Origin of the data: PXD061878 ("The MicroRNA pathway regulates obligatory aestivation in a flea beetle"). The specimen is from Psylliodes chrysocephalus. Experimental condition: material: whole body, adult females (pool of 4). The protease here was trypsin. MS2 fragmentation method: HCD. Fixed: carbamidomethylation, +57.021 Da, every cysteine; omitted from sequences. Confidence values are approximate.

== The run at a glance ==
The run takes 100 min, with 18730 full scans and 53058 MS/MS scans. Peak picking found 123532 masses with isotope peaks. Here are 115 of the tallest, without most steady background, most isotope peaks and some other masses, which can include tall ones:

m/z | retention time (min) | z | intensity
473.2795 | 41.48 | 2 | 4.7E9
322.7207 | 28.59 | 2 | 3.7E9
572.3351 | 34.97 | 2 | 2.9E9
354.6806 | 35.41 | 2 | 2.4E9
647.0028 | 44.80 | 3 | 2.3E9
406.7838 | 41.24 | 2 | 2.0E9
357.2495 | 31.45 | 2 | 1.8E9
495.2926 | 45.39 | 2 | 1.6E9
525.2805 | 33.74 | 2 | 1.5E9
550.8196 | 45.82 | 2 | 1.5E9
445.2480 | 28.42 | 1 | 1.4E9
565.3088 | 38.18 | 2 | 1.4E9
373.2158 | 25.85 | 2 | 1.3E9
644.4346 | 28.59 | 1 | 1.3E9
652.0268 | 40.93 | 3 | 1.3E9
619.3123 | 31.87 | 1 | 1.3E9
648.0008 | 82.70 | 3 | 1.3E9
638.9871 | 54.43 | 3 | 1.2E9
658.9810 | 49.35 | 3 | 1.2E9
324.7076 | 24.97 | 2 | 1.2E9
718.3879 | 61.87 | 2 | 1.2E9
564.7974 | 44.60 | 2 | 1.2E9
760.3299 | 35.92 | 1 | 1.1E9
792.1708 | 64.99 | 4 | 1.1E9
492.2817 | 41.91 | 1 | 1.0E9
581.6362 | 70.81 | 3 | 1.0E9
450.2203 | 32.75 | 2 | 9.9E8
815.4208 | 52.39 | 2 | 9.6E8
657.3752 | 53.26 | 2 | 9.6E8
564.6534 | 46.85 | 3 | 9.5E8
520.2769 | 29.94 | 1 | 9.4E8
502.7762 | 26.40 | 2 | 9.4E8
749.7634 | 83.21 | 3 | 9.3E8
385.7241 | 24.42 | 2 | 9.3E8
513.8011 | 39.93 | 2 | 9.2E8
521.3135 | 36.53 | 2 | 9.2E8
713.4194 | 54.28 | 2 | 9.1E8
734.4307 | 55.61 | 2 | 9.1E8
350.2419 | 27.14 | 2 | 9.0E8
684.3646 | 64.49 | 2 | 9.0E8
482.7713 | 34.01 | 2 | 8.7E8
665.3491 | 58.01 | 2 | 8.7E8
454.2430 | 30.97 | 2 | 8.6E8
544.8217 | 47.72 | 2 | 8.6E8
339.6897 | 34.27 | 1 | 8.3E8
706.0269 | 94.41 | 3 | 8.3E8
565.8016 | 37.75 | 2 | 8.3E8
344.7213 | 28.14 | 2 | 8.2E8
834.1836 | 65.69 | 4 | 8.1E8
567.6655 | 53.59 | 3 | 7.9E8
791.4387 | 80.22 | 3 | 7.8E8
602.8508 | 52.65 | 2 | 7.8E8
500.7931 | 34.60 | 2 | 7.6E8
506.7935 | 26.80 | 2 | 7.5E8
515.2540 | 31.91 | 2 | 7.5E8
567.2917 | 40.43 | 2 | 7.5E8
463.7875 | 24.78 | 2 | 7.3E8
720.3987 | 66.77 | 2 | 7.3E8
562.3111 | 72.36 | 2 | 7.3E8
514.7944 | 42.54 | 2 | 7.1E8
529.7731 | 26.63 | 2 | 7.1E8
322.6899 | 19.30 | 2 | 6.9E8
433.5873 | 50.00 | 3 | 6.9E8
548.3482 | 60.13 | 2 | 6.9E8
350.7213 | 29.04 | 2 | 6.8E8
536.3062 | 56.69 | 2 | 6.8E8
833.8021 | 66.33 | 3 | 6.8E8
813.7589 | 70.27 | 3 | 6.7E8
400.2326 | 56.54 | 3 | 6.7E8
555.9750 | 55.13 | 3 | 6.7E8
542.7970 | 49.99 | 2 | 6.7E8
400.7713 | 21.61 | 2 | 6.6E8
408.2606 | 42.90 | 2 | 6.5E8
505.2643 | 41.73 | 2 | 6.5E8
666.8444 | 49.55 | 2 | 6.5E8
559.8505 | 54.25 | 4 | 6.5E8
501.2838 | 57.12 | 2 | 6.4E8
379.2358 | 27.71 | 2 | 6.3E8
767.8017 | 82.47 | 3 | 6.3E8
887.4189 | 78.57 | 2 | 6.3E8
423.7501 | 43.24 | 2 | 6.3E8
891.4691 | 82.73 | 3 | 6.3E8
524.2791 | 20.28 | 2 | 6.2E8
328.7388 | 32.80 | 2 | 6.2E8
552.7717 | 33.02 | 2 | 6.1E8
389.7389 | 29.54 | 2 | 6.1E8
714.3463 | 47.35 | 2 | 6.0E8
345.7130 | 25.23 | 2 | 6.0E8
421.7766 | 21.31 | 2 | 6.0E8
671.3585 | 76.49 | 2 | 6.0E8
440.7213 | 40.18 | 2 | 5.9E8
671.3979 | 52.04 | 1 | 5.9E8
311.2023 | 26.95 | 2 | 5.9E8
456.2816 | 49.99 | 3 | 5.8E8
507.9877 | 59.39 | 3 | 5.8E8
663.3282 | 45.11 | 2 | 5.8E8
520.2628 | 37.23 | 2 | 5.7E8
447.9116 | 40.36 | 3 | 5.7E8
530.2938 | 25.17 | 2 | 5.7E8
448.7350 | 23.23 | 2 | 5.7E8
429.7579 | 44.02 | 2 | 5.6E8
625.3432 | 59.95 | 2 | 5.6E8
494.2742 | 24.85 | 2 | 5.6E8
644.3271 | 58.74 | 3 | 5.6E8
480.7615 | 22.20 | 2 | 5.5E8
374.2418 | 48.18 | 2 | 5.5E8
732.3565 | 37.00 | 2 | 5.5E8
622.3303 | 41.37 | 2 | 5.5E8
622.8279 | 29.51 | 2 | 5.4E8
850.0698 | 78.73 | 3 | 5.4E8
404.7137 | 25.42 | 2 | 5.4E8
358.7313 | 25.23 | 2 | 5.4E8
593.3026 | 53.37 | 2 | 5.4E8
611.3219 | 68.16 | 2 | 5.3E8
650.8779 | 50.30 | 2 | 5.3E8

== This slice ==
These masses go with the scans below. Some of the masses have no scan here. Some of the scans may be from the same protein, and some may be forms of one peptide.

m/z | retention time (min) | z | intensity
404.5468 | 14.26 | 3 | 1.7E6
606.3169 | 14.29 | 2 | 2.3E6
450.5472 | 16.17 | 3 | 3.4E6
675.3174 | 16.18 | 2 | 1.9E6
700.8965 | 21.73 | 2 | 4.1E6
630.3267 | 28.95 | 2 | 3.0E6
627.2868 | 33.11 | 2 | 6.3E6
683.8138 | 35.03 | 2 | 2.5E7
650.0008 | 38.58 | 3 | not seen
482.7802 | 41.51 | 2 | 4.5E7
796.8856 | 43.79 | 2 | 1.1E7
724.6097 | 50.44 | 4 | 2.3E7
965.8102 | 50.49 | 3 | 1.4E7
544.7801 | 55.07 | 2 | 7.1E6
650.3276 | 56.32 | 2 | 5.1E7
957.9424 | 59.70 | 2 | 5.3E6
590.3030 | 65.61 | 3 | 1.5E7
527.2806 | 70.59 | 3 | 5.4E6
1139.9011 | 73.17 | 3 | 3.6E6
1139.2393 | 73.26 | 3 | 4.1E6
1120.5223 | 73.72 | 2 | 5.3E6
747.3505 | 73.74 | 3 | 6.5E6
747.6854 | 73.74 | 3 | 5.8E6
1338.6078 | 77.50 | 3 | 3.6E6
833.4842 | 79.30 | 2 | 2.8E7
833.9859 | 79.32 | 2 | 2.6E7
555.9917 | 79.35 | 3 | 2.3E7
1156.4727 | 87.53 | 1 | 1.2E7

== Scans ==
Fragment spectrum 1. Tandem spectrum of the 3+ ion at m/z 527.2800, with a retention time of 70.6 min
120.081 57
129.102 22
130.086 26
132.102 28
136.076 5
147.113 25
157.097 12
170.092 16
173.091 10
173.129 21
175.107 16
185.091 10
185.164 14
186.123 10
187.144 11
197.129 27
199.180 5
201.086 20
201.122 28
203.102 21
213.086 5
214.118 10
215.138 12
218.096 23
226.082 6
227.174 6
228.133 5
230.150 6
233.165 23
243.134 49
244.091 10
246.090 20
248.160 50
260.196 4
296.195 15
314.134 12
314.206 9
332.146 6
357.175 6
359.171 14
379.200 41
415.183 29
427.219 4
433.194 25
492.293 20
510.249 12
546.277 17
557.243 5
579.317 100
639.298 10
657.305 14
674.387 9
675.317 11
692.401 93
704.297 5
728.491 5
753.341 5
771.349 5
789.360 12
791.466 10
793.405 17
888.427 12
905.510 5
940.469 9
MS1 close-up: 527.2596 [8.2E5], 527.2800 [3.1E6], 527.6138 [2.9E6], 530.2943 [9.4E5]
Potential peptides:
1) TTETIENVLSIMTK, probability 0.99
Fragment annotation: 147.113 -> y1; 248.160 -> y2; 379.200 -> y3; 579.317 -> y5; 692.401 -> y6; 791.466 -> y7; 905.510 -> y8; 203.102 -> b2; 332.146 -> b3; 433.194 -> b4; 546.277 -> b5; 675.317 -> b6; 789.360 -> b7; 888.427 -> b8; 129.102 -> y1-H2O; 130.086 -> y1-NH3; 230.150 -> y2-H2O; 674.387 -> y6-H2O; 185.091 -> b2-H2O; 314.134 -> b3-H2O; 415.183 -> b4-H2O; 657.305 -> b6-H2O; 771.349 -> b7-H2O; 175.107 -> a2; 173.129 -> internal LS-CO; 186.123 -> internal NV-CO; 187.144 -> internal TI-CO; 197.129 -> internal TI-H2O; 201.122 -> internal LS; 214.118 -> internal NV; 215.138 -> internal TI; 226.082 -> internal EN-H2O; 243.134 -> internal IE; 244.091 -> internal EN; 296.195 -> internal LSI-H2O; 314.206 -> internal LSI; 357.175 -> internal IEN

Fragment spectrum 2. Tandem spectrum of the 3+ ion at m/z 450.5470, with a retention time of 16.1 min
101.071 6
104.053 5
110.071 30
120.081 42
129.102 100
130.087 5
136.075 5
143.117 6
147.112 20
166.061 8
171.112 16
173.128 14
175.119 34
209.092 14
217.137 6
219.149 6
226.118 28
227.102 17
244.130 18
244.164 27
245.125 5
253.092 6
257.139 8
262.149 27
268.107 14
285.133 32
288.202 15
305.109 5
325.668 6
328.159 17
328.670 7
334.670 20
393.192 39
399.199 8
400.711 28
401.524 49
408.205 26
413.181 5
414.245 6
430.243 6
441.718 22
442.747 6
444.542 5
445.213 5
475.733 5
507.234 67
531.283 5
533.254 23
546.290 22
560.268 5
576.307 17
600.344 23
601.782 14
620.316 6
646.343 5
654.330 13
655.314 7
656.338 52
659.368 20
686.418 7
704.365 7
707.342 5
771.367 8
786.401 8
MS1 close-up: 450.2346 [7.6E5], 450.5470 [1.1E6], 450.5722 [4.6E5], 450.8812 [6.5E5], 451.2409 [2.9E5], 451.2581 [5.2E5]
Potential peptides:
1) FHDKDSLNMSR, probability 0.99
Fragment annotation: 175.119 -> y1; 262.149 -> y2; 393.192 -> y3; 507.234 -> y4; 620.316 -> y5; 707.342 -> y6; 475.733 -> y8^2; 533.254 -> y9^2; 601.782 -> y10^2; 401.524 -> y10^3; 285.133 -> b2; 245.125 -> y2-NH3; 257.139 -> a2; 444.542 -> prec-H2O^3; 104.053 -> imm(M); 110.071 -> imm(H); 120.081 -> imm(F)

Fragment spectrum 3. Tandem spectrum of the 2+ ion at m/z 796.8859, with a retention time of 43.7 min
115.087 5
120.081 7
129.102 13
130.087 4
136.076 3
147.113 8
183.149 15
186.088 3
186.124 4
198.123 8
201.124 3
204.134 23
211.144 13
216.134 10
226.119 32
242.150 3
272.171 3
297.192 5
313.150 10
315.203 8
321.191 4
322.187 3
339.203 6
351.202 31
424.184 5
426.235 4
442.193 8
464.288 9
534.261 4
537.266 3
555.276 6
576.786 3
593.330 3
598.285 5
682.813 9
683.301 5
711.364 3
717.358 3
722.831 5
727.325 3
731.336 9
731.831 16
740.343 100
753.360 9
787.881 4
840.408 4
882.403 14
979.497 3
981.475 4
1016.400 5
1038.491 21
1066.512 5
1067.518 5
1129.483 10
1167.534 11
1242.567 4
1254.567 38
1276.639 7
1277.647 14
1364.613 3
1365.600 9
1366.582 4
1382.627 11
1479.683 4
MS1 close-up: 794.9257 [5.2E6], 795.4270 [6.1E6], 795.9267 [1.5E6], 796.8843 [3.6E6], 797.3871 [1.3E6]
Potential peptides:
1) IPQSEGVECEIFGK, probability 0.99
Fragment annotation: 147.113 -> y1; 204.134 -> y2; 351.202 -> y3; 464.288 -> y4; 593.330 -> y5; 753.360 -> y6; 882.403 -> y7; 981.475 -> y8; 1038.491 -> y9; 1167.534 -> y10; 1254.567 -> y11; 1382.627 -> y12; 1479.683 -> y13; 740.343 -> y13^2; 211.144 -> b2; 339.203 -> b3; 426.235 -> b4; 555.276 -> b5; 711.364 -> b7; 840.408 -> b8; 1129.483 -> b10; 1242.567 -> b11; 129.102 -> y1-H2O; 130.087 -> y1-NH3; 186.124 -> y2-H2O; 1364.613 -> y12-H2O; 1365.600 -> y12-NH3; 682.813 -> y12-H2O^2; 683.301 -> y12-NH3^2; 731.336 -> y13-H2O^2; 731.831 -> y13-NH3^2; 321.191 -> b3-H2O; 537.266 -> b5-H2O; 183.149 -> a2; 787.881 -> prec-H2O^2; 198.123 -> internal PQ-CO; 226.119 -> internal PQ; 313.150 -> internal PQS; 442.193 -> internal PQSE; 598.285 -> internal PQSEGV; 120.081 -> imm(F)

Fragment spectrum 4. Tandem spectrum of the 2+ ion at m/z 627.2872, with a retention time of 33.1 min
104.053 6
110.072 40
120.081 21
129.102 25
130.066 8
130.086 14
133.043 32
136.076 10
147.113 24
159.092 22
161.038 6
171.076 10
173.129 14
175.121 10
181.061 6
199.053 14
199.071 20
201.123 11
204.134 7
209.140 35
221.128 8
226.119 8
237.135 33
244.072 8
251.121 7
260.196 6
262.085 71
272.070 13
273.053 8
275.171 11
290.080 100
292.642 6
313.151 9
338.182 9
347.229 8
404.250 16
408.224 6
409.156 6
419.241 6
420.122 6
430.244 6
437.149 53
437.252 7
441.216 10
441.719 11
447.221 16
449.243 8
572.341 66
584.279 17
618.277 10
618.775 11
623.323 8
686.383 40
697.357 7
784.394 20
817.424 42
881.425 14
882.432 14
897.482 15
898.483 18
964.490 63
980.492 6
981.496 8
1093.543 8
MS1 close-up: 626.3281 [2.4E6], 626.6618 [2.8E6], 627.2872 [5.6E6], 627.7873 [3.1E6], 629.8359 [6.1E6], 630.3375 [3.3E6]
Potential peptides:
1) CEFMNPAGSIK, probability 0.99
Fragment annotation: 147.113 -> y1; 260.196 -> y2; 347.229 -> y3; 404.250 -> y4; 572.341 -> y6; 686.383 -> y7; 817.424 -> y8; 964.490 -> y9; 1093.543 -> y10; 290.080 -> b2; 437.149 -> b3; 129.102 -> y1-H2O; 130.086 -> y1-NH3; 272.070 -> b2-H2O; 133.043 -> a1; 262.085 -> a2; 409.156 -> a3; 618.277 -> prec-H2O^2; 618.775 -> prec-NH3^2; 173.129 -> internal SI-CO; 201.123 -> internal SI; 226.119 -> internal PAG; 313.151 -> internal PAGS; 104.053 -> imm(M); 120.081 -> imm(F)

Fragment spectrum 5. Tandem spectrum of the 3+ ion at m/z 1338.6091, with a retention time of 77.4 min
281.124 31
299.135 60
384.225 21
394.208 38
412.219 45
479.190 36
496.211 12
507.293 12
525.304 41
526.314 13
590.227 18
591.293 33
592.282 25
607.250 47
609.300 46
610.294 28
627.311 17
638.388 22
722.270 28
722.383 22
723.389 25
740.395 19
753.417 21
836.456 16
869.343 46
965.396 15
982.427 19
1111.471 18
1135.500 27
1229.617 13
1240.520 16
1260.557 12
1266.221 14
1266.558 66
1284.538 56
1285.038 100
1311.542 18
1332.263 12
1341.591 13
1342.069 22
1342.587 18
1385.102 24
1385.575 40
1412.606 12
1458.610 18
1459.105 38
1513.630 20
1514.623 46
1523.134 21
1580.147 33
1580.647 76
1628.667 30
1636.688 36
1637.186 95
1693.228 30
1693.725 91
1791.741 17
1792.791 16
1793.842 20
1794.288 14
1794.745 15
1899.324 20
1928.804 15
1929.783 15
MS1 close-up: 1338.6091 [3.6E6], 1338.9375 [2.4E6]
Potential peptides:
1) NTPNSIIIDQFSNPSN[+0.9840]PIMHYDTTAEEIFDQCDGK selected as M+1, probability 0.55
2) NTPNSIIIDQFSN[+0.9840]PSNPIMHYDTTAEEIFDQCDGK selected as M+1, probability 0.30
Fragment annotation (top candidate): 479.190 -> y4; 607.250 -> y5; 722.270 -> y6; 869.343 -> y7; 982.427 -> y8; 1111.471 -> y9; 1240.520 -> y10; 1311.542 -> y11; 1412.606 -> y12; 1513.630 -> y13; 1628.667 -> y14; 1791.741 -> y15; 1928.804 -> y16; 1135.500 -> y19^2; 1285.038 -> y22^2; 1342.069 -> y23^2; 1385.575 -> y24^2; 1459.105 -> y25^2; 1523.134 -> y26^2; 1580.647 -> y27^2; 1637.186 -> y28^2; 1693.725 -> y29^2; 1899.324 -> y33^2; 1266.558 -> y33^3; 627.311 -> b6; 740.395 -> b7; 590.227 -> y5-NH3; 965.396 -> y8-NH3; 1514.623 -> y26-NH3^2; 496.211 -> b5-H2O; 609.300 -> b6-H2O; 610.294 -> b6-NH3; 722.383 -> b7-H2O; 836.456 -> b8-NH3; 1332.263 -> prec-H2O^3; 281.124 -> internal PNS-H2O; 299.135 -> internal PNS; 412.219 -> internal PNSI; 525.304 -> internal PNSII; 638.388 -> internal PNSIII; 723.389 -> b7-H2O M+1

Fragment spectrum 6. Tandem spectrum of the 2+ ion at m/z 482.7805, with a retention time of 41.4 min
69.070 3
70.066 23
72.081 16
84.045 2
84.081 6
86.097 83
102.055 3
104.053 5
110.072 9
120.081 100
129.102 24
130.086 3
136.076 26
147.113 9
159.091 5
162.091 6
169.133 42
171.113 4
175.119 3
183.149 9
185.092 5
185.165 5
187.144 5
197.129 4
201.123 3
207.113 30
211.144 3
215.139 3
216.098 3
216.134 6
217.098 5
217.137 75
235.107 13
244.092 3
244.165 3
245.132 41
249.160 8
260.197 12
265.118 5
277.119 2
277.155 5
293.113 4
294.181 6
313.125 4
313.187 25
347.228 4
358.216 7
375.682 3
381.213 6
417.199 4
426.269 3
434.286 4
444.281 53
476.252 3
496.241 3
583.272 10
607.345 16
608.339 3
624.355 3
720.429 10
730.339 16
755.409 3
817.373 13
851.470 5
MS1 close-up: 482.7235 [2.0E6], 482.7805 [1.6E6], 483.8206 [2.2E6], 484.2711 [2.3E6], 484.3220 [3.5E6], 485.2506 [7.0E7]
Potential peptides:
1) IMLYPSKI, probability 0.99
Fragment annotation: 260.197 -> y2; 347.228 -> y3; 444.281 -> y4; 607.345 -> y5; 720.429 -> y6; 851.470 -> y7; 245.132 -> b2; 358.216 -> b3; 426.269 -> y4-H2O; 217.137 -> a2; 185.092 -> internal PS; 216.134 -> internal SK; 249.160 -> internal LY-CO; 277.155 -> internal LY; 313.187 -> internal PSK; 476.252 -> internal YPSK; 70.066 -> imm(P); 84.081 -> imm(K-NH3); 86.097 -> imm(L/I); 104.053 -> imm(M); 136.076 -> imm(Y)

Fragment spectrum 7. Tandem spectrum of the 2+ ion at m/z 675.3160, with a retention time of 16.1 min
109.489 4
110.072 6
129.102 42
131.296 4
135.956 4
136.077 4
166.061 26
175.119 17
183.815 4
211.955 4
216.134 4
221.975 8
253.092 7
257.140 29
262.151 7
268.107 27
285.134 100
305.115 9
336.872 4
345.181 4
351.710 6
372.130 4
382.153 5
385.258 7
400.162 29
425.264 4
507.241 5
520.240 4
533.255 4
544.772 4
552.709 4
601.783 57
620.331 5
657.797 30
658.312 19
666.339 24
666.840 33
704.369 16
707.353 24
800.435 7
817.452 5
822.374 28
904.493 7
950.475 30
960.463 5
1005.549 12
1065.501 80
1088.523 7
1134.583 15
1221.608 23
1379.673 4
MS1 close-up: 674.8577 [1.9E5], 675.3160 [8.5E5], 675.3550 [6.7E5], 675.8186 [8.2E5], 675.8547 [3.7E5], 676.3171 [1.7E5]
The same neutral mass as scan 2, in a different charge state and at about the same time. Shared peaks include that scan's b2, y1, y2, y4, y6, y9^2 and y10^2.
Potential peptides:
1) FHDKDSLNMSR, probability 0.99
Fragment annotation: 175.119 -> y1; 262.151 -> y2; 507.241 -> y4; 707.353 -> y6; 822.374 -> y7; 950.475 -> y8; 1065.501 -> y9; 533.255 -> y9^2; 601.783 -> y10^2; 285.134 -> b2; 400.162 -> b3; 382.153 -> b3-H2O; 257.140 -> a2; 253.092 -> internal HD; 110.072 -> imm(H)

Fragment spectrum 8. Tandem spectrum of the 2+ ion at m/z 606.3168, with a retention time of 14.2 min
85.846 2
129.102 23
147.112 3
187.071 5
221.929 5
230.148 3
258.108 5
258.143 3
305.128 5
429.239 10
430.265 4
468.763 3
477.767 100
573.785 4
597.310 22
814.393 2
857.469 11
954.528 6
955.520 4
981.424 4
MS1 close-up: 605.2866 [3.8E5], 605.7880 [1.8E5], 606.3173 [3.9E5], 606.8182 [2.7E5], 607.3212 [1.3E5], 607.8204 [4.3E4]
Potential peptides:
1) EGAPPSDKPSVK, probability 0.85
Fragment annotation: 147.112 -> y1; 430.265 -> y4; 857.469 -> y8; 429.239 -> y8^2; 954.528 -> y9; 477.767 -> y9^2; 187.071 -> b2; 258.108 -> b3; 129.102 -> y1-H2O; 468.763 -> y9-H2O^2; 597.310 -> prec-H2O^2

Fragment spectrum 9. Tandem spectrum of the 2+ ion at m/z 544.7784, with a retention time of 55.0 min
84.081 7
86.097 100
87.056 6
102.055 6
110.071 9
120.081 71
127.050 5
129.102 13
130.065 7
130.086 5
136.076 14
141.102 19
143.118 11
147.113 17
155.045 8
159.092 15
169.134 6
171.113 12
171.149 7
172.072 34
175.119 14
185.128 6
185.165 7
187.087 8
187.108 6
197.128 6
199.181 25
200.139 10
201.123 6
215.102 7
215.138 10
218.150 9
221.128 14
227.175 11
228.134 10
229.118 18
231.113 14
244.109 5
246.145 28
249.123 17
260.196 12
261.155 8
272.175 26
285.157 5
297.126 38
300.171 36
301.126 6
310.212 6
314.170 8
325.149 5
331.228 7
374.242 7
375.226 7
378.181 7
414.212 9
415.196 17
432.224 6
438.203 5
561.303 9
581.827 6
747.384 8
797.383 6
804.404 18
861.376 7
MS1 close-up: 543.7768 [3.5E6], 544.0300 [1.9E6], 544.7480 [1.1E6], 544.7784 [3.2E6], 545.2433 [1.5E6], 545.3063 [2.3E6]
Potential peptides:
1) GNLGWWDIK, probability 0.99
Fragment annotation: 147.113 -> y1; 260.196 -> y2; 375.226 -> y3; 561.303 -> y4; 747.384 -> y5; 804.404 -> y6; 172.072 -> b2; 285.157 -> b3; 129.102 -> y1-H2O; 130.086 -> y1-NH3; 155.045 -> b2-NH3; 325.149 -> b4-NH3; 415.196 -> internal WDI; 84.081 -> imm(K-NH3); 86.097 -> imm(L/I); 87.056 -> imm(N); 159.092 -> imm(W)

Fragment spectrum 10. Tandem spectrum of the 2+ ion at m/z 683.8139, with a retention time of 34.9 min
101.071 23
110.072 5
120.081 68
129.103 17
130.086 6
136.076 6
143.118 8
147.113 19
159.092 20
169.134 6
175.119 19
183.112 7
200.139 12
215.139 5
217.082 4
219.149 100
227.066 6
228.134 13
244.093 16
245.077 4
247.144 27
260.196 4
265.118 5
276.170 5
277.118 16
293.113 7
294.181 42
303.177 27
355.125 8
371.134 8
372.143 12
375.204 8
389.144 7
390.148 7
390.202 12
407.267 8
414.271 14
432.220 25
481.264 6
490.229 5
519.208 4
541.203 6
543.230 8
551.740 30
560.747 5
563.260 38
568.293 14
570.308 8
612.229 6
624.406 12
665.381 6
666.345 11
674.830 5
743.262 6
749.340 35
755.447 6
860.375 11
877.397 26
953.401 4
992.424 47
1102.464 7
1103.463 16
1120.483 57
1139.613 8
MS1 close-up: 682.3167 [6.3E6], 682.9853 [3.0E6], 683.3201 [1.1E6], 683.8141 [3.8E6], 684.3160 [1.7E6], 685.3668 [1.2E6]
Potential peptides:
1) FVQDQWMEQR, probability 0.99
Fragment annotation: 175.119 -> y1; 303.177 -> y2; 432.220 -> y3; 563.260 -> y4; 749.340 -> y5; 877.397 -> y6; 992.424 -> y7; 1120.483 -> y8; 560.747 -> y8^2; 247.144 -> b2; 375.204 -> b3; 490.229 -> b4; 860.375 -> y6-NH3; 1102.464 -> y8-H2O; 1103.463 -> y8-NH3; 551.740 -> y8-H2O^2; 219.149 -> a2; 200.139 -> internal VQ-CO; 228.134 -> internal VQ; 244.093 -> internal QD; 101.071 -> imm(Q); 120.081 -> imm(F); 159.092 -> imm(W)

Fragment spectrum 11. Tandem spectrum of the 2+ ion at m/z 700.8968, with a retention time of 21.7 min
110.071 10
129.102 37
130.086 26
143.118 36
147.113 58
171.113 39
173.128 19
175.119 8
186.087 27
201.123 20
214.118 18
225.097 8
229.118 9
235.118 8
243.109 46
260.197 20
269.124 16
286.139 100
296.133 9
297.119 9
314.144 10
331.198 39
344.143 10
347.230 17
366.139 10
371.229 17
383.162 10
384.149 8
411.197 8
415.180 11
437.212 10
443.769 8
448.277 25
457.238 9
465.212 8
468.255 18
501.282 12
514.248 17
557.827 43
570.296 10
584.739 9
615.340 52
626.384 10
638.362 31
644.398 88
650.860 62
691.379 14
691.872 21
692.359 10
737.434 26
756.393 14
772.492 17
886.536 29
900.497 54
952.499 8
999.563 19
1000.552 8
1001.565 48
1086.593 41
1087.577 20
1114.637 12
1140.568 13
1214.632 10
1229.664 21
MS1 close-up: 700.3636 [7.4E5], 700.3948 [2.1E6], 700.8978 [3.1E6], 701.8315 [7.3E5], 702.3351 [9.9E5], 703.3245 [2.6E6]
Potential peptides:
1) VADLDNKPVTSIK selected as M+1, probability 0.99
Fragment annotation: 147.113 -> y1; 260.197 -> y2; 347.230 -> y3; 448.277 -> y4; 644.398 -> y6; 772.492 -> y7; 886.536 -> y8; 443.769 -> y8^2; 1001.565 -> y9; 501.282 -> y9^2; 1114.637 -> y10; 557.827 -> y10^2; 1229.664 -> y11; 615.340 -> y11^2; 650.860 -> y12^2; 171.113 -> b2; 286.139 -> b3; 514.248 -> b5; 756.393 -> b7; 952.499 -> b9; 129.102 -> y1-H2O; 130.086 -> y1-NH3; 626.384 -> y6-H2O; 143.118 -> a2; 691.379 -> prec-H2O^2; 691.872 -> prec-NH3^2; 173.128 -> internal VT-CO; 201.123 -> internal VT; 229.118 -> internal DL; 344.143 -> internal DLD; 415.180 -> internal ADLD

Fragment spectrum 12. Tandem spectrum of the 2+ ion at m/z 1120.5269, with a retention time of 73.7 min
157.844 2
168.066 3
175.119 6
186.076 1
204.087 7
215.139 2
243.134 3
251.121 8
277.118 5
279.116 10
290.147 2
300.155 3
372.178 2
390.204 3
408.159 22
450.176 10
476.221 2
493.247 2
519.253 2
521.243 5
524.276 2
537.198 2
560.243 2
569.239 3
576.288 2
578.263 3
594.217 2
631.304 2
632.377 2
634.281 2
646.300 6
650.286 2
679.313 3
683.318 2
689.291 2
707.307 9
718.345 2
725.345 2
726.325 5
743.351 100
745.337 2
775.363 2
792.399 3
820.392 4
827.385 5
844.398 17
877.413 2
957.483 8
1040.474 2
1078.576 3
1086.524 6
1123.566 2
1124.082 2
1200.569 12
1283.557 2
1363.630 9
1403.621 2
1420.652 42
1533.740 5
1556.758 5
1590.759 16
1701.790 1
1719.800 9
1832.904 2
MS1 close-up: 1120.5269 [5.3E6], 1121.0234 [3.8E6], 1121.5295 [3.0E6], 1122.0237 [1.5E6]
Potential peptides:
1) MFEIEGIGYNELTPPVCDR, probability 0.99
Fragment annotation: 175.119 -> y1; 290.147 -> y2; 450.176 -> y3; 646.300 -> y5; 743.351 -> y6; 844.398 -> y7; 957.483 -> y8; 1086.524 -> y9; 1200.569 -> y10; 1363.630 -> y11; 1420.652 -> y12; 1533.740 -> y13; 1590.759 -> y14; 1719.800 -> y15; 279.116 -> b2; 408.159 -> b3; 521.243 -> b4; 650.286 -> b5; 707.307 -> b6; 820.392 -> b7; 877.413 -> b8; 1040.474 -> b9; 1283.557 -> b11; 725.345 -> y6-H2O; 726.325 -> y6-NH3; 1403.621 -> y12-NH3; 1701.790 -> y15-H2O; 689.291 -> b6-H2O; 251.121 -> a2; 493.247 -> a4; 679.313 -> a6; 792.399 -> a7; 215.139 -> internal LT; 243.134 -> internal EI; 277.118 -> internal FE; 300.155 -> internal IEG; 372.178 -> internal EIE; 390.204 -> internal FEI; 569.239 -> internal PPVCD

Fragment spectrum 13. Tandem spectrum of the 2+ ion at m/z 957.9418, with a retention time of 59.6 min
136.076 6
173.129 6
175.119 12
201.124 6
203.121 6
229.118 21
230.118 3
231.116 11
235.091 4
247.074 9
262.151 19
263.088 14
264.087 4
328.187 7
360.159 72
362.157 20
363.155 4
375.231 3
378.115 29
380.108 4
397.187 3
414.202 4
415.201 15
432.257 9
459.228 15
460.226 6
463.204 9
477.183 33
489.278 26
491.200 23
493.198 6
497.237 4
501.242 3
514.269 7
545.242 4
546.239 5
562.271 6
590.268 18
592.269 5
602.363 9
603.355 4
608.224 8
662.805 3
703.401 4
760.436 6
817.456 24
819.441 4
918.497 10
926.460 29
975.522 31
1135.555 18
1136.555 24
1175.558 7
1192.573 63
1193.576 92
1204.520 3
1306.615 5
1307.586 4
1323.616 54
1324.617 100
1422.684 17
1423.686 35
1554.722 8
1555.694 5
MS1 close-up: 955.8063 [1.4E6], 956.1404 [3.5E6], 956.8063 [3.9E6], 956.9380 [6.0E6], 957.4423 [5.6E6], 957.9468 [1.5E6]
Potential peptides:
1) IDMMVMGCGTGGTLGGISR selected as M+2, probability 0.99
Fragment annotation: 175.119 -> y1; 262.151 -> y2; 375.231 -> y3; 432.257 -> y4; 489.278 -> y5; 602.363 -> y6; 760.436 -> y8; 817.456 -> y9; 918.497 -> y10; 975.522 -> y11; 1135.555 -> y12; 1192.573 -> y13; 1323.616 -> y14; 1422.684 -> y15; 229.118 -> b2; 360.159 -> b3; 491.200 -> b4; 590.268 -> b5; 1175.558 -> y13-NH3; 201.124 -> a2; 463.204 -> a4; 562.271 -> a5; 203.121 -> internal MV-CO; 231.116 -> internal MV; 247.074 -> internal DM; 263.088 -> internal MM; 362.157 -> internal MMV; 378.115 -> internal DMM; 477.183 -> internal DMMV; 493.198 -> internal MMVM; 1136.555 -> y12 M+1; 1193.576 -> y13 M+1; 1324.617 -> y14 M+1; 1423.686 -> y15 M+1

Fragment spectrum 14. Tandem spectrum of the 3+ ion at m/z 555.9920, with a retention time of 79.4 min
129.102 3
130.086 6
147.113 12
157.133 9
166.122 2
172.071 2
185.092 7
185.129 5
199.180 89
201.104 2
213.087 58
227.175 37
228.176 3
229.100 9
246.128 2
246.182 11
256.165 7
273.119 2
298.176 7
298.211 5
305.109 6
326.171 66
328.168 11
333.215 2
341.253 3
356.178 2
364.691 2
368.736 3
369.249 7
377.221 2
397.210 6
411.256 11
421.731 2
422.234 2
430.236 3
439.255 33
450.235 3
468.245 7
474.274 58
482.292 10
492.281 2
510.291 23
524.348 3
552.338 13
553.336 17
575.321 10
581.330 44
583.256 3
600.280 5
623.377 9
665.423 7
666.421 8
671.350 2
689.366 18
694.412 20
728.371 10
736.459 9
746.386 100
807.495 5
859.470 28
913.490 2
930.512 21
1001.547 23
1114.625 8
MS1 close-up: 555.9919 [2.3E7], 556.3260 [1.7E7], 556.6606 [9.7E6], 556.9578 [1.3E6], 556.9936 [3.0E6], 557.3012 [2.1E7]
Potential peptides:
1) ILPDILAAIGNTPMVK, probability 0.99
Fragment annotation: 147.113 -> y1; 246.182 -> y2; 377.221 -> y3; 474.274 -> y4; 575.321 -> y5; 689.366 -> y6; 746.386 -> y7; 859.470 -> y8; 430.236 -> y8^2; 930.512 -> y9; 1001.547 -> y10; 1114.625 -> y11; 227.175 -> b2; 439.255 -> b4; 552.338 -> b5; 665.423 -> b6; 736.459 -> b7; 807.495 -> b8; 129.102 -> y1-H2O; 130.086 -> y1-NH3; 671.350 -> y6-H2O; 728.371 -> y7-H2O; 364.691 -> y7-H2O^2; 199.180 -> a2; 157.133 -> internal LA-CO; 172.071 -> internal GN; 185.092 -> internal PD-CO; 185.129 -> internal LA; 201.104 -> internal PM-CO; 213.087 -> internal PD; 229.100 -> internal PM; 256.165 -> internal LAA; 273.119 -> internal GNT; 298.211 -> internal ILA; 326.171 -> internal LPD; 328.168 -> internal PMV; 369.249 -> internal ILAA; 510.291 -> internal PDILA; 581.330 -> internal PDILAA; 228.176 -> b2 M+1

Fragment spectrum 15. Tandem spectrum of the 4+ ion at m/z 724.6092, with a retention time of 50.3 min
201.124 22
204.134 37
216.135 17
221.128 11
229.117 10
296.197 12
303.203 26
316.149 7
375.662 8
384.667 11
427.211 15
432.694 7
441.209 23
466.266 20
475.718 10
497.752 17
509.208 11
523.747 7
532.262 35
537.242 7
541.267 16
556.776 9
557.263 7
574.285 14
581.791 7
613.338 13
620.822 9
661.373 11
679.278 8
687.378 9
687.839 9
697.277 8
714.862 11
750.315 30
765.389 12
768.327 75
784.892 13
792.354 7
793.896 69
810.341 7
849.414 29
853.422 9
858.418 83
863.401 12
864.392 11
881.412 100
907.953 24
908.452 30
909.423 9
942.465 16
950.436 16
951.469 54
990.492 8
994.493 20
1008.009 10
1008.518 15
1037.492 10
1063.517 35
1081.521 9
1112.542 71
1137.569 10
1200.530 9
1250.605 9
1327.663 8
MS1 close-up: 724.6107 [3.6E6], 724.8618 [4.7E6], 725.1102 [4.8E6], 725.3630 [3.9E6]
Potential peptides:
1) NQHESTALLSVEGTTSKPESWFYVGK, probability 0.99
Fragment annotation: 204.134 -> y2; 303.203 -> y3; 466.266 -> y4; 613.338 -> y5; 1112.542 -> y9; 556.776 -> y9^2; 620.822 -> y10^2; 1327.663 -> y11; 714.862 -> y12^2; 765.389 -> y13^2; 793.896 -> y14^2; 858.418 -> y15^2; 907.953 -> y16^2; 951.469 -> y17^2; 1008.009 -> y18^2; 509.208 -> b4; 768.327 -> b7; 384.667 -> b7^2; 881.412 -> b8; 441.209 -> b8^2; 994.493 -> b9; 497.752 -> b9^2; 1081.521 -> b10; 541.267 -> b10^2; 849.414 -> y15-H2O^2; 942.465 -> y17-H2O^2; 679.278 -> b6-H2O; 750.315 -> b7-H2O; 375.662 -> b7-H2O^2; 863.401 -> b8-H2O; 864.392 -> b8-NH3; 432.694 -> b8-NH3^2; 1063.517 -> b10-H2O; 532.262 -> b10-H2O^2; 581.791 -> b11-H2O^2; 853.422 -> a8; 201.124 -> internal LS; 216.135 -> internal SK; 229.117 -> internal VE; 316.149 -> internal SVE; 810.341 -> internal PESWFY; 908.452 -> y16^2 M+1; 1008.518 -> y18^2 M+1

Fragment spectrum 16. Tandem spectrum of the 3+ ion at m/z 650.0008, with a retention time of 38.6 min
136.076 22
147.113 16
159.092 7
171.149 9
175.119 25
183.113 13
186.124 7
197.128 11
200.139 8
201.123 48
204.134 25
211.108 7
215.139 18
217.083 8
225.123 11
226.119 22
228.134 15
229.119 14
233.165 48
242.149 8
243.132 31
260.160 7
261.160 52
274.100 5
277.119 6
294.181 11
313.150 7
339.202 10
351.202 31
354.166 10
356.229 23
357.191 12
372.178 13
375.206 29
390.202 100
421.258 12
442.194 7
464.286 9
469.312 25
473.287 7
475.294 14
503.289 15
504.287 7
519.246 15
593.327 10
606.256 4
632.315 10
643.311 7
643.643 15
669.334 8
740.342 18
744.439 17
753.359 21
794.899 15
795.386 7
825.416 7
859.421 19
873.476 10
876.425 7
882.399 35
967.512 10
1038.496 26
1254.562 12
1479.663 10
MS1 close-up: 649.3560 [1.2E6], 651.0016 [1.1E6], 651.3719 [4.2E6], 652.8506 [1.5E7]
Compared with scan 3, the neutral mass is about 355.22 Da heavier. The peaks in common include scan 3's y3, y4, y5, y6, y7, y9, y11 and y13^2.
Potential peptides:
1) LNKIPQSEGVECEIFGK, probability 0.99
Fragment annotation: 147.113 -> y1; 204.134 -> y2; 351.202 -> y3; 464.286 -> y4; 593.327 -> y5; 753.359 -> y6; 882.399 -> y7; 1038.496 -> y9; 1254.562 -> y11; 740.342 -> y13^2; 228.134 -> b2; 356.229 -> b3; 469.312 -> b4; 967.512 -> b9; 186.124 -> y2-H2O; 211.108 -> b2-NH3; 339.202 -> b3-NH3; 669.334 -> b12-H2O^2; 200.139 -> a2; 313.150 -> internal PQS; 390.202 -> internal EIF; 442.194 -> internal PQSE

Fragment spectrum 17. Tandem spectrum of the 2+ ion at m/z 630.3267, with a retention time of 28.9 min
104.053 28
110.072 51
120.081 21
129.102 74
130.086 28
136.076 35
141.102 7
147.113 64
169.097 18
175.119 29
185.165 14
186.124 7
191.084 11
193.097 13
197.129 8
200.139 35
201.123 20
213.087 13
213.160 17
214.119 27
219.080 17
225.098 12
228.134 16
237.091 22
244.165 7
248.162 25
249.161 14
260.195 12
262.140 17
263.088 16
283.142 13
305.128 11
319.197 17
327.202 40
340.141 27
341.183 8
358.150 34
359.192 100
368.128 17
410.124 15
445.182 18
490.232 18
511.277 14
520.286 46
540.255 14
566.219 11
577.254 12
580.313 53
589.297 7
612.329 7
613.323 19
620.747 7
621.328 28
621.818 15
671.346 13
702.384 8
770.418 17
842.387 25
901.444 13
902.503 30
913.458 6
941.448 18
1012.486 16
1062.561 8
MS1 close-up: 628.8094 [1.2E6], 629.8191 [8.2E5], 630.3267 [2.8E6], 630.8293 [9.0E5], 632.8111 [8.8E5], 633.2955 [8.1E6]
Potential peptides:
1) GYHSIIVMPDK, probability 0.99
Fragment annotation: 147.113 -> y1; 262.140 -> y2; 359.192 -> y3; 490.232 -> y4; 589.297 -> y5; 702.384 -> y6; 902.503 -> y8; 520.286 -> y9^2; 358.150 -> b3; 445.182 -> b4; 671.346 -> b6; 770.418 -> b7; 129.102 -> y1-H2O; 130.086 -> y1-NH3; 341.183 -> y3-H2O; 511.277 -> y9-H2O^2; 340.141 -> b3-H2O; 540.255 -> b5-H2O; 193.097 -> a2; 621.818 -> prec-NH3^2; 185.165 -> internal IV-CO; 201.123 -> internal SI; 213.087 -> internal PD; 213.160 -> internal IV; 225.098 -> internal HS; 104.053 -> imm(M); 110.072 -> imm(H); 136.076 -> imm(Y)

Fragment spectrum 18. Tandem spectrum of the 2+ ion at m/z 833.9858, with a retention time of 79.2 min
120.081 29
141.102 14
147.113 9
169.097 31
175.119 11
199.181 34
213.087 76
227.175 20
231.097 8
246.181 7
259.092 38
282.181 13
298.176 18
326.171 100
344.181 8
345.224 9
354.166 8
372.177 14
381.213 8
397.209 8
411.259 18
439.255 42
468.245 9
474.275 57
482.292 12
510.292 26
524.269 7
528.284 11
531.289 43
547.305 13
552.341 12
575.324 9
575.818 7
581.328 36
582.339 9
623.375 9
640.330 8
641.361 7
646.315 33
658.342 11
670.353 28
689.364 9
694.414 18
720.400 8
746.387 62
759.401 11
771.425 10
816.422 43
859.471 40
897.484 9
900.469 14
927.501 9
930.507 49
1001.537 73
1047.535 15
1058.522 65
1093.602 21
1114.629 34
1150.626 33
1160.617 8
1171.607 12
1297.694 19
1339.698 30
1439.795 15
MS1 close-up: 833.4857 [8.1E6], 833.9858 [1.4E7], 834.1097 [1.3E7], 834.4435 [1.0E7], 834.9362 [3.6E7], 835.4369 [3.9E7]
Potential peptides:
1) ILPDILAAIGNTPMVK selected as M+1, probability 0.99
Fragment annotation: 147.113 -> y1; 246.181 -> y2; 474.275 -> y4; 575.324 -> y5; 689.364 -> y6; 746.387 -> y7; 859.471 -> y8; 930.507 -> y9; 1001.537 -> y10; 1114.629 -> y11; 1439.795 -> y14; 720.400 -> y14^2; 227.175 -> b2; 439.255 -> b4; 552.341 -> b5; 199.181 -> a2; 411.259 -> a4; 326.171 -> internal LPD; 510.292 -> internal PDILA; 581.328 -> internal PDILAA

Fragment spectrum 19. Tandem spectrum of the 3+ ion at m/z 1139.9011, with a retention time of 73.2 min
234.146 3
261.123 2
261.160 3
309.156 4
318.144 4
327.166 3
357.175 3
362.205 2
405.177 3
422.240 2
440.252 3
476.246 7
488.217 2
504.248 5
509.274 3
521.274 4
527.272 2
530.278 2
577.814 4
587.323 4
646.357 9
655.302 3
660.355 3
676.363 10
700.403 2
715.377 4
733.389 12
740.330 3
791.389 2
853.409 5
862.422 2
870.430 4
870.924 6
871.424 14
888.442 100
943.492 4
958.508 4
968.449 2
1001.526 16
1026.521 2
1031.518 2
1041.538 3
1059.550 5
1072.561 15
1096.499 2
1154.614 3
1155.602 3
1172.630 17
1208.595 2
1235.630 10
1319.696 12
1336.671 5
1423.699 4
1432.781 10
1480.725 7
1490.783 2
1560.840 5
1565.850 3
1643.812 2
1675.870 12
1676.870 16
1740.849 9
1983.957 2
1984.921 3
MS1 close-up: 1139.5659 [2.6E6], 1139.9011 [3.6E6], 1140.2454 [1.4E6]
Potential peptides:
1) KFQELSPQTIFIGADPYGSTYAIPDSLNQSK selected as M+2, probability 0.90
Fragment annotation: 234.146 -> y2; 362.205 -> y3; 476.246 -> y4; 676.363 -> y6; 791.389 -> y7; 888.442 -> y8; 1001.526 -> y9; 1072.561 -> y10; 1235.630 -> y11; 1336.671 -> y12; 1423.699 -> y13; 1480.725 -> y14; 1643.812 -> y15; 1740.849 -> y16; 870.924 -> y16^2; 1983.957 -> y19; 646.357 -> b5; 733.389 -> b6; 958.508 -> b8; 1059.550 -> b9; 530.278 -> b9^2; 1172.630 -> b10; 1319.696 -> b11; 660.355 -> b11^2; 1432.781 -> b12; 1560.840 -> b14; 1675.870 -> b15; 870.430 -> y8-H2O; 871.424 -> y8-NH3; 862.422 -> y16-NH3^2; 715.377 -> b6-H2O; 1041.538 -> b9-H2O; 521.274 -> b9-H2O^2; 1154.614 -> b10-H2O; 1155.602 -> b10-NH3; 577.814 -> b10-H2O^2; 1031.518 -> b19-H2O^2; 261.123 -> internal PY; 261.160 -> internal IF; 309.156 -> internal PQT-H2O; 318.144 -> internal PYG; 327.166 -> internal PQT; 357.175 -> internal IGAD; 405.177 -> internal FQE; 440.252 -> internal PQTI; 587.323 -> internal PQTIF; 655.302 -> internal PDSLNQ; 700.403 -> internal PQTIFI; 1676.870 -> b15 M+1

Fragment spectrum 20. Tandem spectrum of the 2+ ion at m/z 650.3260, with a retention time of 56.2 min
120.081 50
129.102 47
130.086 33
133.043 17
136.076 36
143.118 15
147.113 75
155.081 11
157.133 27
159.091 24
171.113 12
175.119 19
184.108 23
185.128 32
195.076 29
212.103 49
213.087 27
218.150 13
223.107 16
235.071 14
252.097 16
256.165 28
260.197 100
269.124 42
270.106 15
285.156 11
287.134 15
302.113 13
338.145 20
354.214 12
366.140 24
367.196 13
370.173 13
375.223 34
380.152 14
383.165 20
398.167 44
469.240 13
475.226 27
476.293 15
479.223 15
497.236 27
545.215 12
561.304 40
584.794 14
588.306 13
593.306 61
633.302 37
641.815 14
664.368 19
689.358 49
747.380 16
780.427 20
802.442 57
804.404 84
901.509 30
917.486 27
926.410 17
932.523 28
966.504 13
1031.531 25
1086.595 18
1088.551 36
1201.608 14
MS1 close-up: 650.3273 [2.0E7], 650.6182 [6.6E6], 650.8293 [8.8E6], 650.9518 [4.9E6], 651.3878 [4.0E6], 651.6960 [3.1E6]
Compared with scan 9, this peptide measures about 211.10 Da heavier. The peaks in common include that scan's y1, y2, y3, y4, y5 and y6. Moved by the same mass: scan 9's b2 to 383.165 (b4 here).
Potential peptides:
1) NPGNLGWWDIK, probability 0.99
Fragment annotation: 147.113 -> y1; 260.197 -> y2; 375.223 -> y3; 561.304 -> y4; 747.380 -> y5; 804.404 -> y6; 917.486 -> y7; 1031.531 -> y8; 1088.551 -> y9; 593.306 -> y10^2; 212.103 -> b2; 269.124 -> b3; 383.165 -> b4; 129.102 -> y1-H2O; 130.086 -> y1-NH3; 584.794 -> y10-NH3^2; 195.076 -> b2-NH3; 252.097 -> b3-NH3; 366.140 -> b4-NH3; 479.223 -> b5-NH3; 184.108 -> a2; 641.815 -> prec-NH3^2; 143.118 -> internal LG-CO; 155.081 -> internal PG; 171.113 -> internal LG; 285.156 -> internal GNL; 302.113 -> internal WD; 545.215 -> internal GWWD; 159.091 -> imm(W)

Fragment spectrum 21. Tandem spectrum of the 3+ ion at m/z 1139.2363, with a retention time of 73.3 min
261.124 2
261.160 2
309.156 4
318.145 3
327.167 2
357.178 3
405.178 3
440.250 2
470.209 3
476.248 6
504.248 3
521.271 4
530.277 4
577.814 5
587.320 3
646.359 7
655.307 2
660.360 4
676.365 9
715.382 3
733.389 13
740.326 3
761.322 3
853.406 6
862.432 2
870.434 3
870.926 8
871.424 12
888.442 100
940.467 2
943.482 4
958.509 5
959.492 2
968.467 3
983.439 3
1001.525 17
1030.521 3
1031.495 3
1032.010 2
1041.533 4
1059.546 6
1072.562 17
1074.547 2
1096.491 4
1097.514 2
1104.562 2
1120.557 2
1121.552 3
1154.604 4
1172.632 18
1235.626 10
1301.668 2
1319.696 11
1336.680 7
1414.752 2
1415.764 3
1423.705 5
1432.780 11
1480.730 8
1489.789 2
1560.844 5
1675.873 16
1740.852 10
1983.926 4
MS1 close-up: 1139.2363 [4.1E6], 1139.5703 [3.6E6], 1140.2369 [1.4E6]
Potential peptides:
1) KFQELSPQTIFIGADPYGSTYAIPDSLNQSK, probability 0.99
Fragment annotation: 476.248 -> y4; 676.365 -> y6; 888.442 -> y8; 1001.525 -> y9; 1072.562 -> y10; 1235.626 -> y11; 1336.680 -> y12; 1423.705 -> y13; 1480.730 -> y14; 1740.852 -> y16; 870.926 -> y16^2; 1983.926 -> y19; 646.359 -> b5; 733.389 -> b6; 958.509 -> b8; 1059.546 -> b9; 530.277 -> b9^2; 1172.632 -> b10; 1319.696 -> b11; 660.360 -> b11^2; 1432.780 -> b12; 1489.789 -> b13; 1560.844 -> b14; 1675.873 -> b15; 870.434 -> y8-H2O; 871.424 -> y8-NH3; 715.382 -> b6-H2O; 1041.533 -> b9-H2O; 521.271 -> b9-H2O^2; 577.814 -> b10-H2O^2; 1415.764 -> b12-NH3; 959.492 -> b17-H2O^2; 1032.010 -> b19-NH3^2; 261.124 -> internal PY; 261.160 -> internal IF; 309.156 -> internal PQT-H2O; 318.145 -> internal PYG; 327.167 -> internal PQT; 357.178 -> internal IGAD; 405.178 -> internal FQE; 440.250 -> internal PQTI; 587.320 -> internal PQTIF; 655.307 -> internal PDSLNQ

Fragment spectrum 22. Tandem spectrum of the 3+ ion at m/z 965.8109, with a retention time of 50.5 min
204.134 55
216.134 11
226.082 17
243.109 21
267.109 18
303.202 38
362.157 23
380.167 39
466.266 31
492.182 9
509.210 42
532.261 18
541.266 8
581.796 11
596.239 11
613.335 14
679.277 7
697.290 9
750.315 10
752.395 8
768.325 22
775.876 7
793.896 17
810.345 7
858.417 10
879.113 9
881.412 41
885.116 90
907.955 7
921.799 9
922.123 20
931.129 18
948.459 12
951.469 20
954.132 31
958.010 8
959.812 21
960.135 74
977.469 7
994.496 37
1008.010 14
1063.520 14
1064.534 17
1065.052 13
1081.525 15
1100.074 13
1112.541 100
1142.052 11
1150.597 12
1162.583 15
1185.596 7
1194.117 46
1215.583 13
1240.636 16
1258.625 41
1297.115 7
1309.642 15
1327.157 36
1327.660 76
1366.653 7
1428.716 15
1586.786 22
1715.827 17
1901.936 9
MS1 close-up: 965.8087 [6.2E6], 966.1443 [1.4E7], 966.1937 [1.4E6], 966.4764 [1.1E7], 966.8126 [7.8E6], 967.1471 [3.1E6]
The same neutral mass as scan 15, at another charge and at about the same time. Shared peaks include that scan's y5, y9, y11, y14^2, y15^2, y16^2, y17^2 and y18^2.
Potential peptides:
1) NQHESTALLSVEGTTSKPESWFYVGK, probability 0.99
Fragment annotation: 204.134 -> y2; 303.202 -> y3; 466.266 -> y4; 613.335 -> y5; 1112.541 -> y9; 1240.636 -> y10; 1327.660 -> y11; 1428.716 -> y12; 1586.786 -> y14; 793.896 -> y14^2; 1715.827 -> y15; 858.417 -> y15^2; 907.955 -> y16^2; 1901.936 -> y17; 951.469 -> y17^2; 1008.010 -> y18^2; 1100.074 -> y20^2; 1150.597 -> y21^2; 1194.117 -> y22^2; 1258.625 -> y23^2; 1327.157 -> y24^2; 243.109 -> b2; 380.167 -> b3; 509.210 -> b4; 596.239 -> b5; 697.290 -> b6; 768.325 -> b7; 881.412 -> b8; 994.496 -> b9; 1081.525 -> b10; 541.266 -> b10^2; 1309.642 -> b12; 1366.653 -> b13; 1142.052 -> b21^2; 1215.583 -> b22^2; 1297.115 -> b23^2; 1185.596 -> y22-NH3^2; 226.082 -> b2-NH3; 362.157 -> b3-H2O; 492.182 -> b4-NH3; 679.277 -> b6-H2O; 750.315 -> b7-H2O; 977.469 -> b9-NH3; 1063.520 -> b10-H2O; 532.261 -> b10-H2O^2; 1162.583 -> b11-H2O; 581.796 -> b11-H2O^2; 775.876 -> b15-H2O^2; 959.812 -> prec-H2O^3; 960.135 -> prec-NH3^3; 216.134 -> internal SK; 267.109 -> internal HE; 810.345 -> internal PESWFY

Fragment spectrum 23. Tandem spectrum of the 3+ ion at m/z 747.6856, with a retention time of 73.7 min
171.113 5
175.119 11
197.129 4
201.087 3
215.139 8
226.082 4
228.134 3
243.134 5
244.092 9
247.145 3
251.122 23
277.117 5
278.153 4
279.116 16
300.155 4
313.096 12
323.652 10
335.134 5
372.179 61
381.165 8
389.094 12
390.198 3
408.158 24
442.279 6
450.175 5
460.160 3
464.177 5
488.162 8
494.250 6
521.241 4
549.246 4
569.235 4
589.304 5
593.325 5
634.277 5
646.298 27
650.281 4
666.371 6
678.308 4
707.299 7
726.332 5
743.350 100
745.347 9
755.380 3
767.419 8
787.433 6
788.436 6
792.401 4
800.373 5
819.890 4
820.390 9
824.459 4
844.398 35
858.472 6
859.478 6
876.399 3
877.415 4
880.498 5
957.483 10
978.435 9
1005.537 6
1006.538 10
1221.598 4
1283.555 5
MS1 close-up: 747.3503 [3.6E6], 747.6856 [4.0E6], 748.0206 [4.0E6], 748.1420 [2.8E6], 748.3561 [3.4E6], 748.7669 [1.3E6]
Potential peptides:
1) MFEIEGIGYNELTPPVCDR selected as M+1, probability 0.99
Fragment annotation: 175.119 -> y1; 450.175 -> y3; 549.246 -> y4; 646.298 -> y5; 323.652 -> y5^2; 743.350 -> y6; 372.179 -> y6^2; 844.398 -> y7; 957.483 -> y8; 279.116 -> b2; 408.158 -> b3; 521.241 -> b4; 650.281 -> b5; 707.299 -> b6; 820.390 -> b7; 877.415 -> b8; 1283.555 -> b11; 251.122 -> a2; 792.401 -> a7; 171.113 -> internal GI; 197.129 -> internal PV; 215.139 -> internal LT; 226.082 -> internal NE-H2O; 228.134 -> internal GIG; 243.134 -> internal EI; 244.092 -> internal NE; 277.117 -> internal FE; 300.155 -> internal IEG; 335.134 -> internal GYN; 464.177 -> internal GYNE; 569.235 -> internal PPVCD

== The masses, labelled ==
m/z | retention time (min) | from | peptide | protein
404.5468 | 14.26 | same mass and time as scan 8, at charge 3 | EGAPPSDKPSVK | Large ribosomal subunit protein eL33 (A0A9P0GG42)
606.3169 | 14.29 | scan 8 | EGAPPSDKPSVK | Large ribosomal subunit protein eL33 (A0A9P0GG42)
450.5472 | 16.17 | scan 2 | FHDKDSLNMSR | cystathionine beta-synthase (A0A9P0CUV8)
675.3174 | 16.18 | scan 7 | FHDKDSLNMSR | cystathionine beta-synthase (A0A9P0CUV8)
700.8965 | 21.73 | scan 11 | VADLDNKPVTSIK selected as M+1 | cystathionine beta-synthase (A0A9P0CUV8)
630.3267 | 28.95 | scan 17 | GYHSIIVMPDK | cystathionine beta-synthase (A0A9P0CUV8)
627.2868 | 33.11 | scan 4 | CEFMNPAGSIK | cystathionine beta-synthase (A0A9P0CUV8)
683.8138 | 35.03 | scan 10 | FVQDQWMEQR | cystathionine beta-synthase (A0A9P0CUV8)
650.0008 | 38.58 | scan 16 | LNKIPQSEGVECEIFGK | cystathionine beta-synthase (A0A9P0CUV8)
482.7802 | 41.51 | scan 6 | IMLYPSKI | Large ribosomal subunit protein eL33 (A0A9P0GG42)
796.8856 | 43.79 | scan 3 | IPQSEGVECEIFGK | cystathionine beta-synthase (A0A9P0CUV8)
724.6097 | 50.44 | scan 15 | NQHESTALLSVEGTTSKPESWFYVGK | Large ribosomal subunit protein eL33 (A0A9P0GG42)
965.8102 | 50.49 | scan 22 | NQHESTALLSVEGTTSKPESWFYVGK | Large ribosomal subunit protein eL33 (A0A9P0GG42)
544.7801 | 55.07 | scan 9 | GNLGWWDIK | cystathionine beta-synthase (A0A9P0CUV8)
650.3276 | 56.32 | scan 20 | NPGNLGWWDIK | cystathionine beta-synthase (A0A9P0CUV8)
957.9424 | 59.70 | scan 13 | IDMMVMGCGTGGTLGGISR selected as M+2 | cystathionine beta-synthase (A0A9P0CUV8)
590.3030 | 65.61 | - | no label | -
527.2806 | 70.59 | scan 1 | TTETIENVLSIMTK | cystathionine beta-synthase (A0A9P0CUV8)
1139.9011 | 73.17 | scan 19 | KFQELSPQTIFIGADPYGSTYAIPDSLNQSK selected as M+2 | cystathionine beta-synthase (A0A9P0CUV8)
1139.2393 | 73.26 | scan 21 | KFQELSPQTIFIGADPYGSTYAIPDSLNQSK | cystathionine beta-synthase (A0A9P0CUV8)
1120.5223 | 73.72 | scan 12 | MFEIEGIGYNELTPPVCDR | cystathionine beta-synthase (A0A9P0CUV8)
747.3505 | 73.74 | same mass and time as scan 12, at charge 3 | MFEIEGIGYNELTPPVCDR | cystathionine beta-synthase (A0A9P0CUV8)
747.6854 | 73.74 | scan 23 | MFEIEGIGYNELTPPVCDR selected as M+1 | cystathionine beta-synthase (A0A9P0CUV8)
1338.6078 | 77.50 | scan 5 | NTPNSIIIDQFSNPSN[+0.9840]PIMHYDTTAEEIFDQCDGK selected as M+1 (uncertain) | cystathionine beta-synthase (A0A9P0CUV8)
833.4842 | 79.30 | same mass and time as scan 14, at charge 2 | ILPDILAAIGNTPMVK | cystathionine beta-synthase (A0A9P0CUV8)
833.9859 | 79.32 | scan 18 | ILPDILAAIGNTPMVK selected as M+1 | cystathionine beta-synthase (A0A9P0CUV8)
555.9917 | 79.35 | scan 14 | ILPDILAAIGNTPMVK | cystathionine beta-synthase (A0A9P0CUV8)
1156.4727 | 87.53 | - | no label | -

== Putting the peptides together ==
- Scans 1, 2, 3, 4, 5, 7, 9, 10, 11, 12, 13, 14, 16, 17, 18, 19, 20, 21 and 23: 15 peptides of cystathionine beta-synthase (PSYICH_LOCUS7836, A0A9P0CUV8). These scans cover residues 49-92, 135-145, 186-270, 273-291, 300-310, 361-370 and 377-414 of its 515 residues.
- Scans 6, 8, 15 and 22: 3 peptides of Large ribosomal subunit protein eL33 (PSYICH_LOCUS9454, A0A9P0GG42). These scans cover residues 18-29, 54-79 and 140-147 of its 147 residues.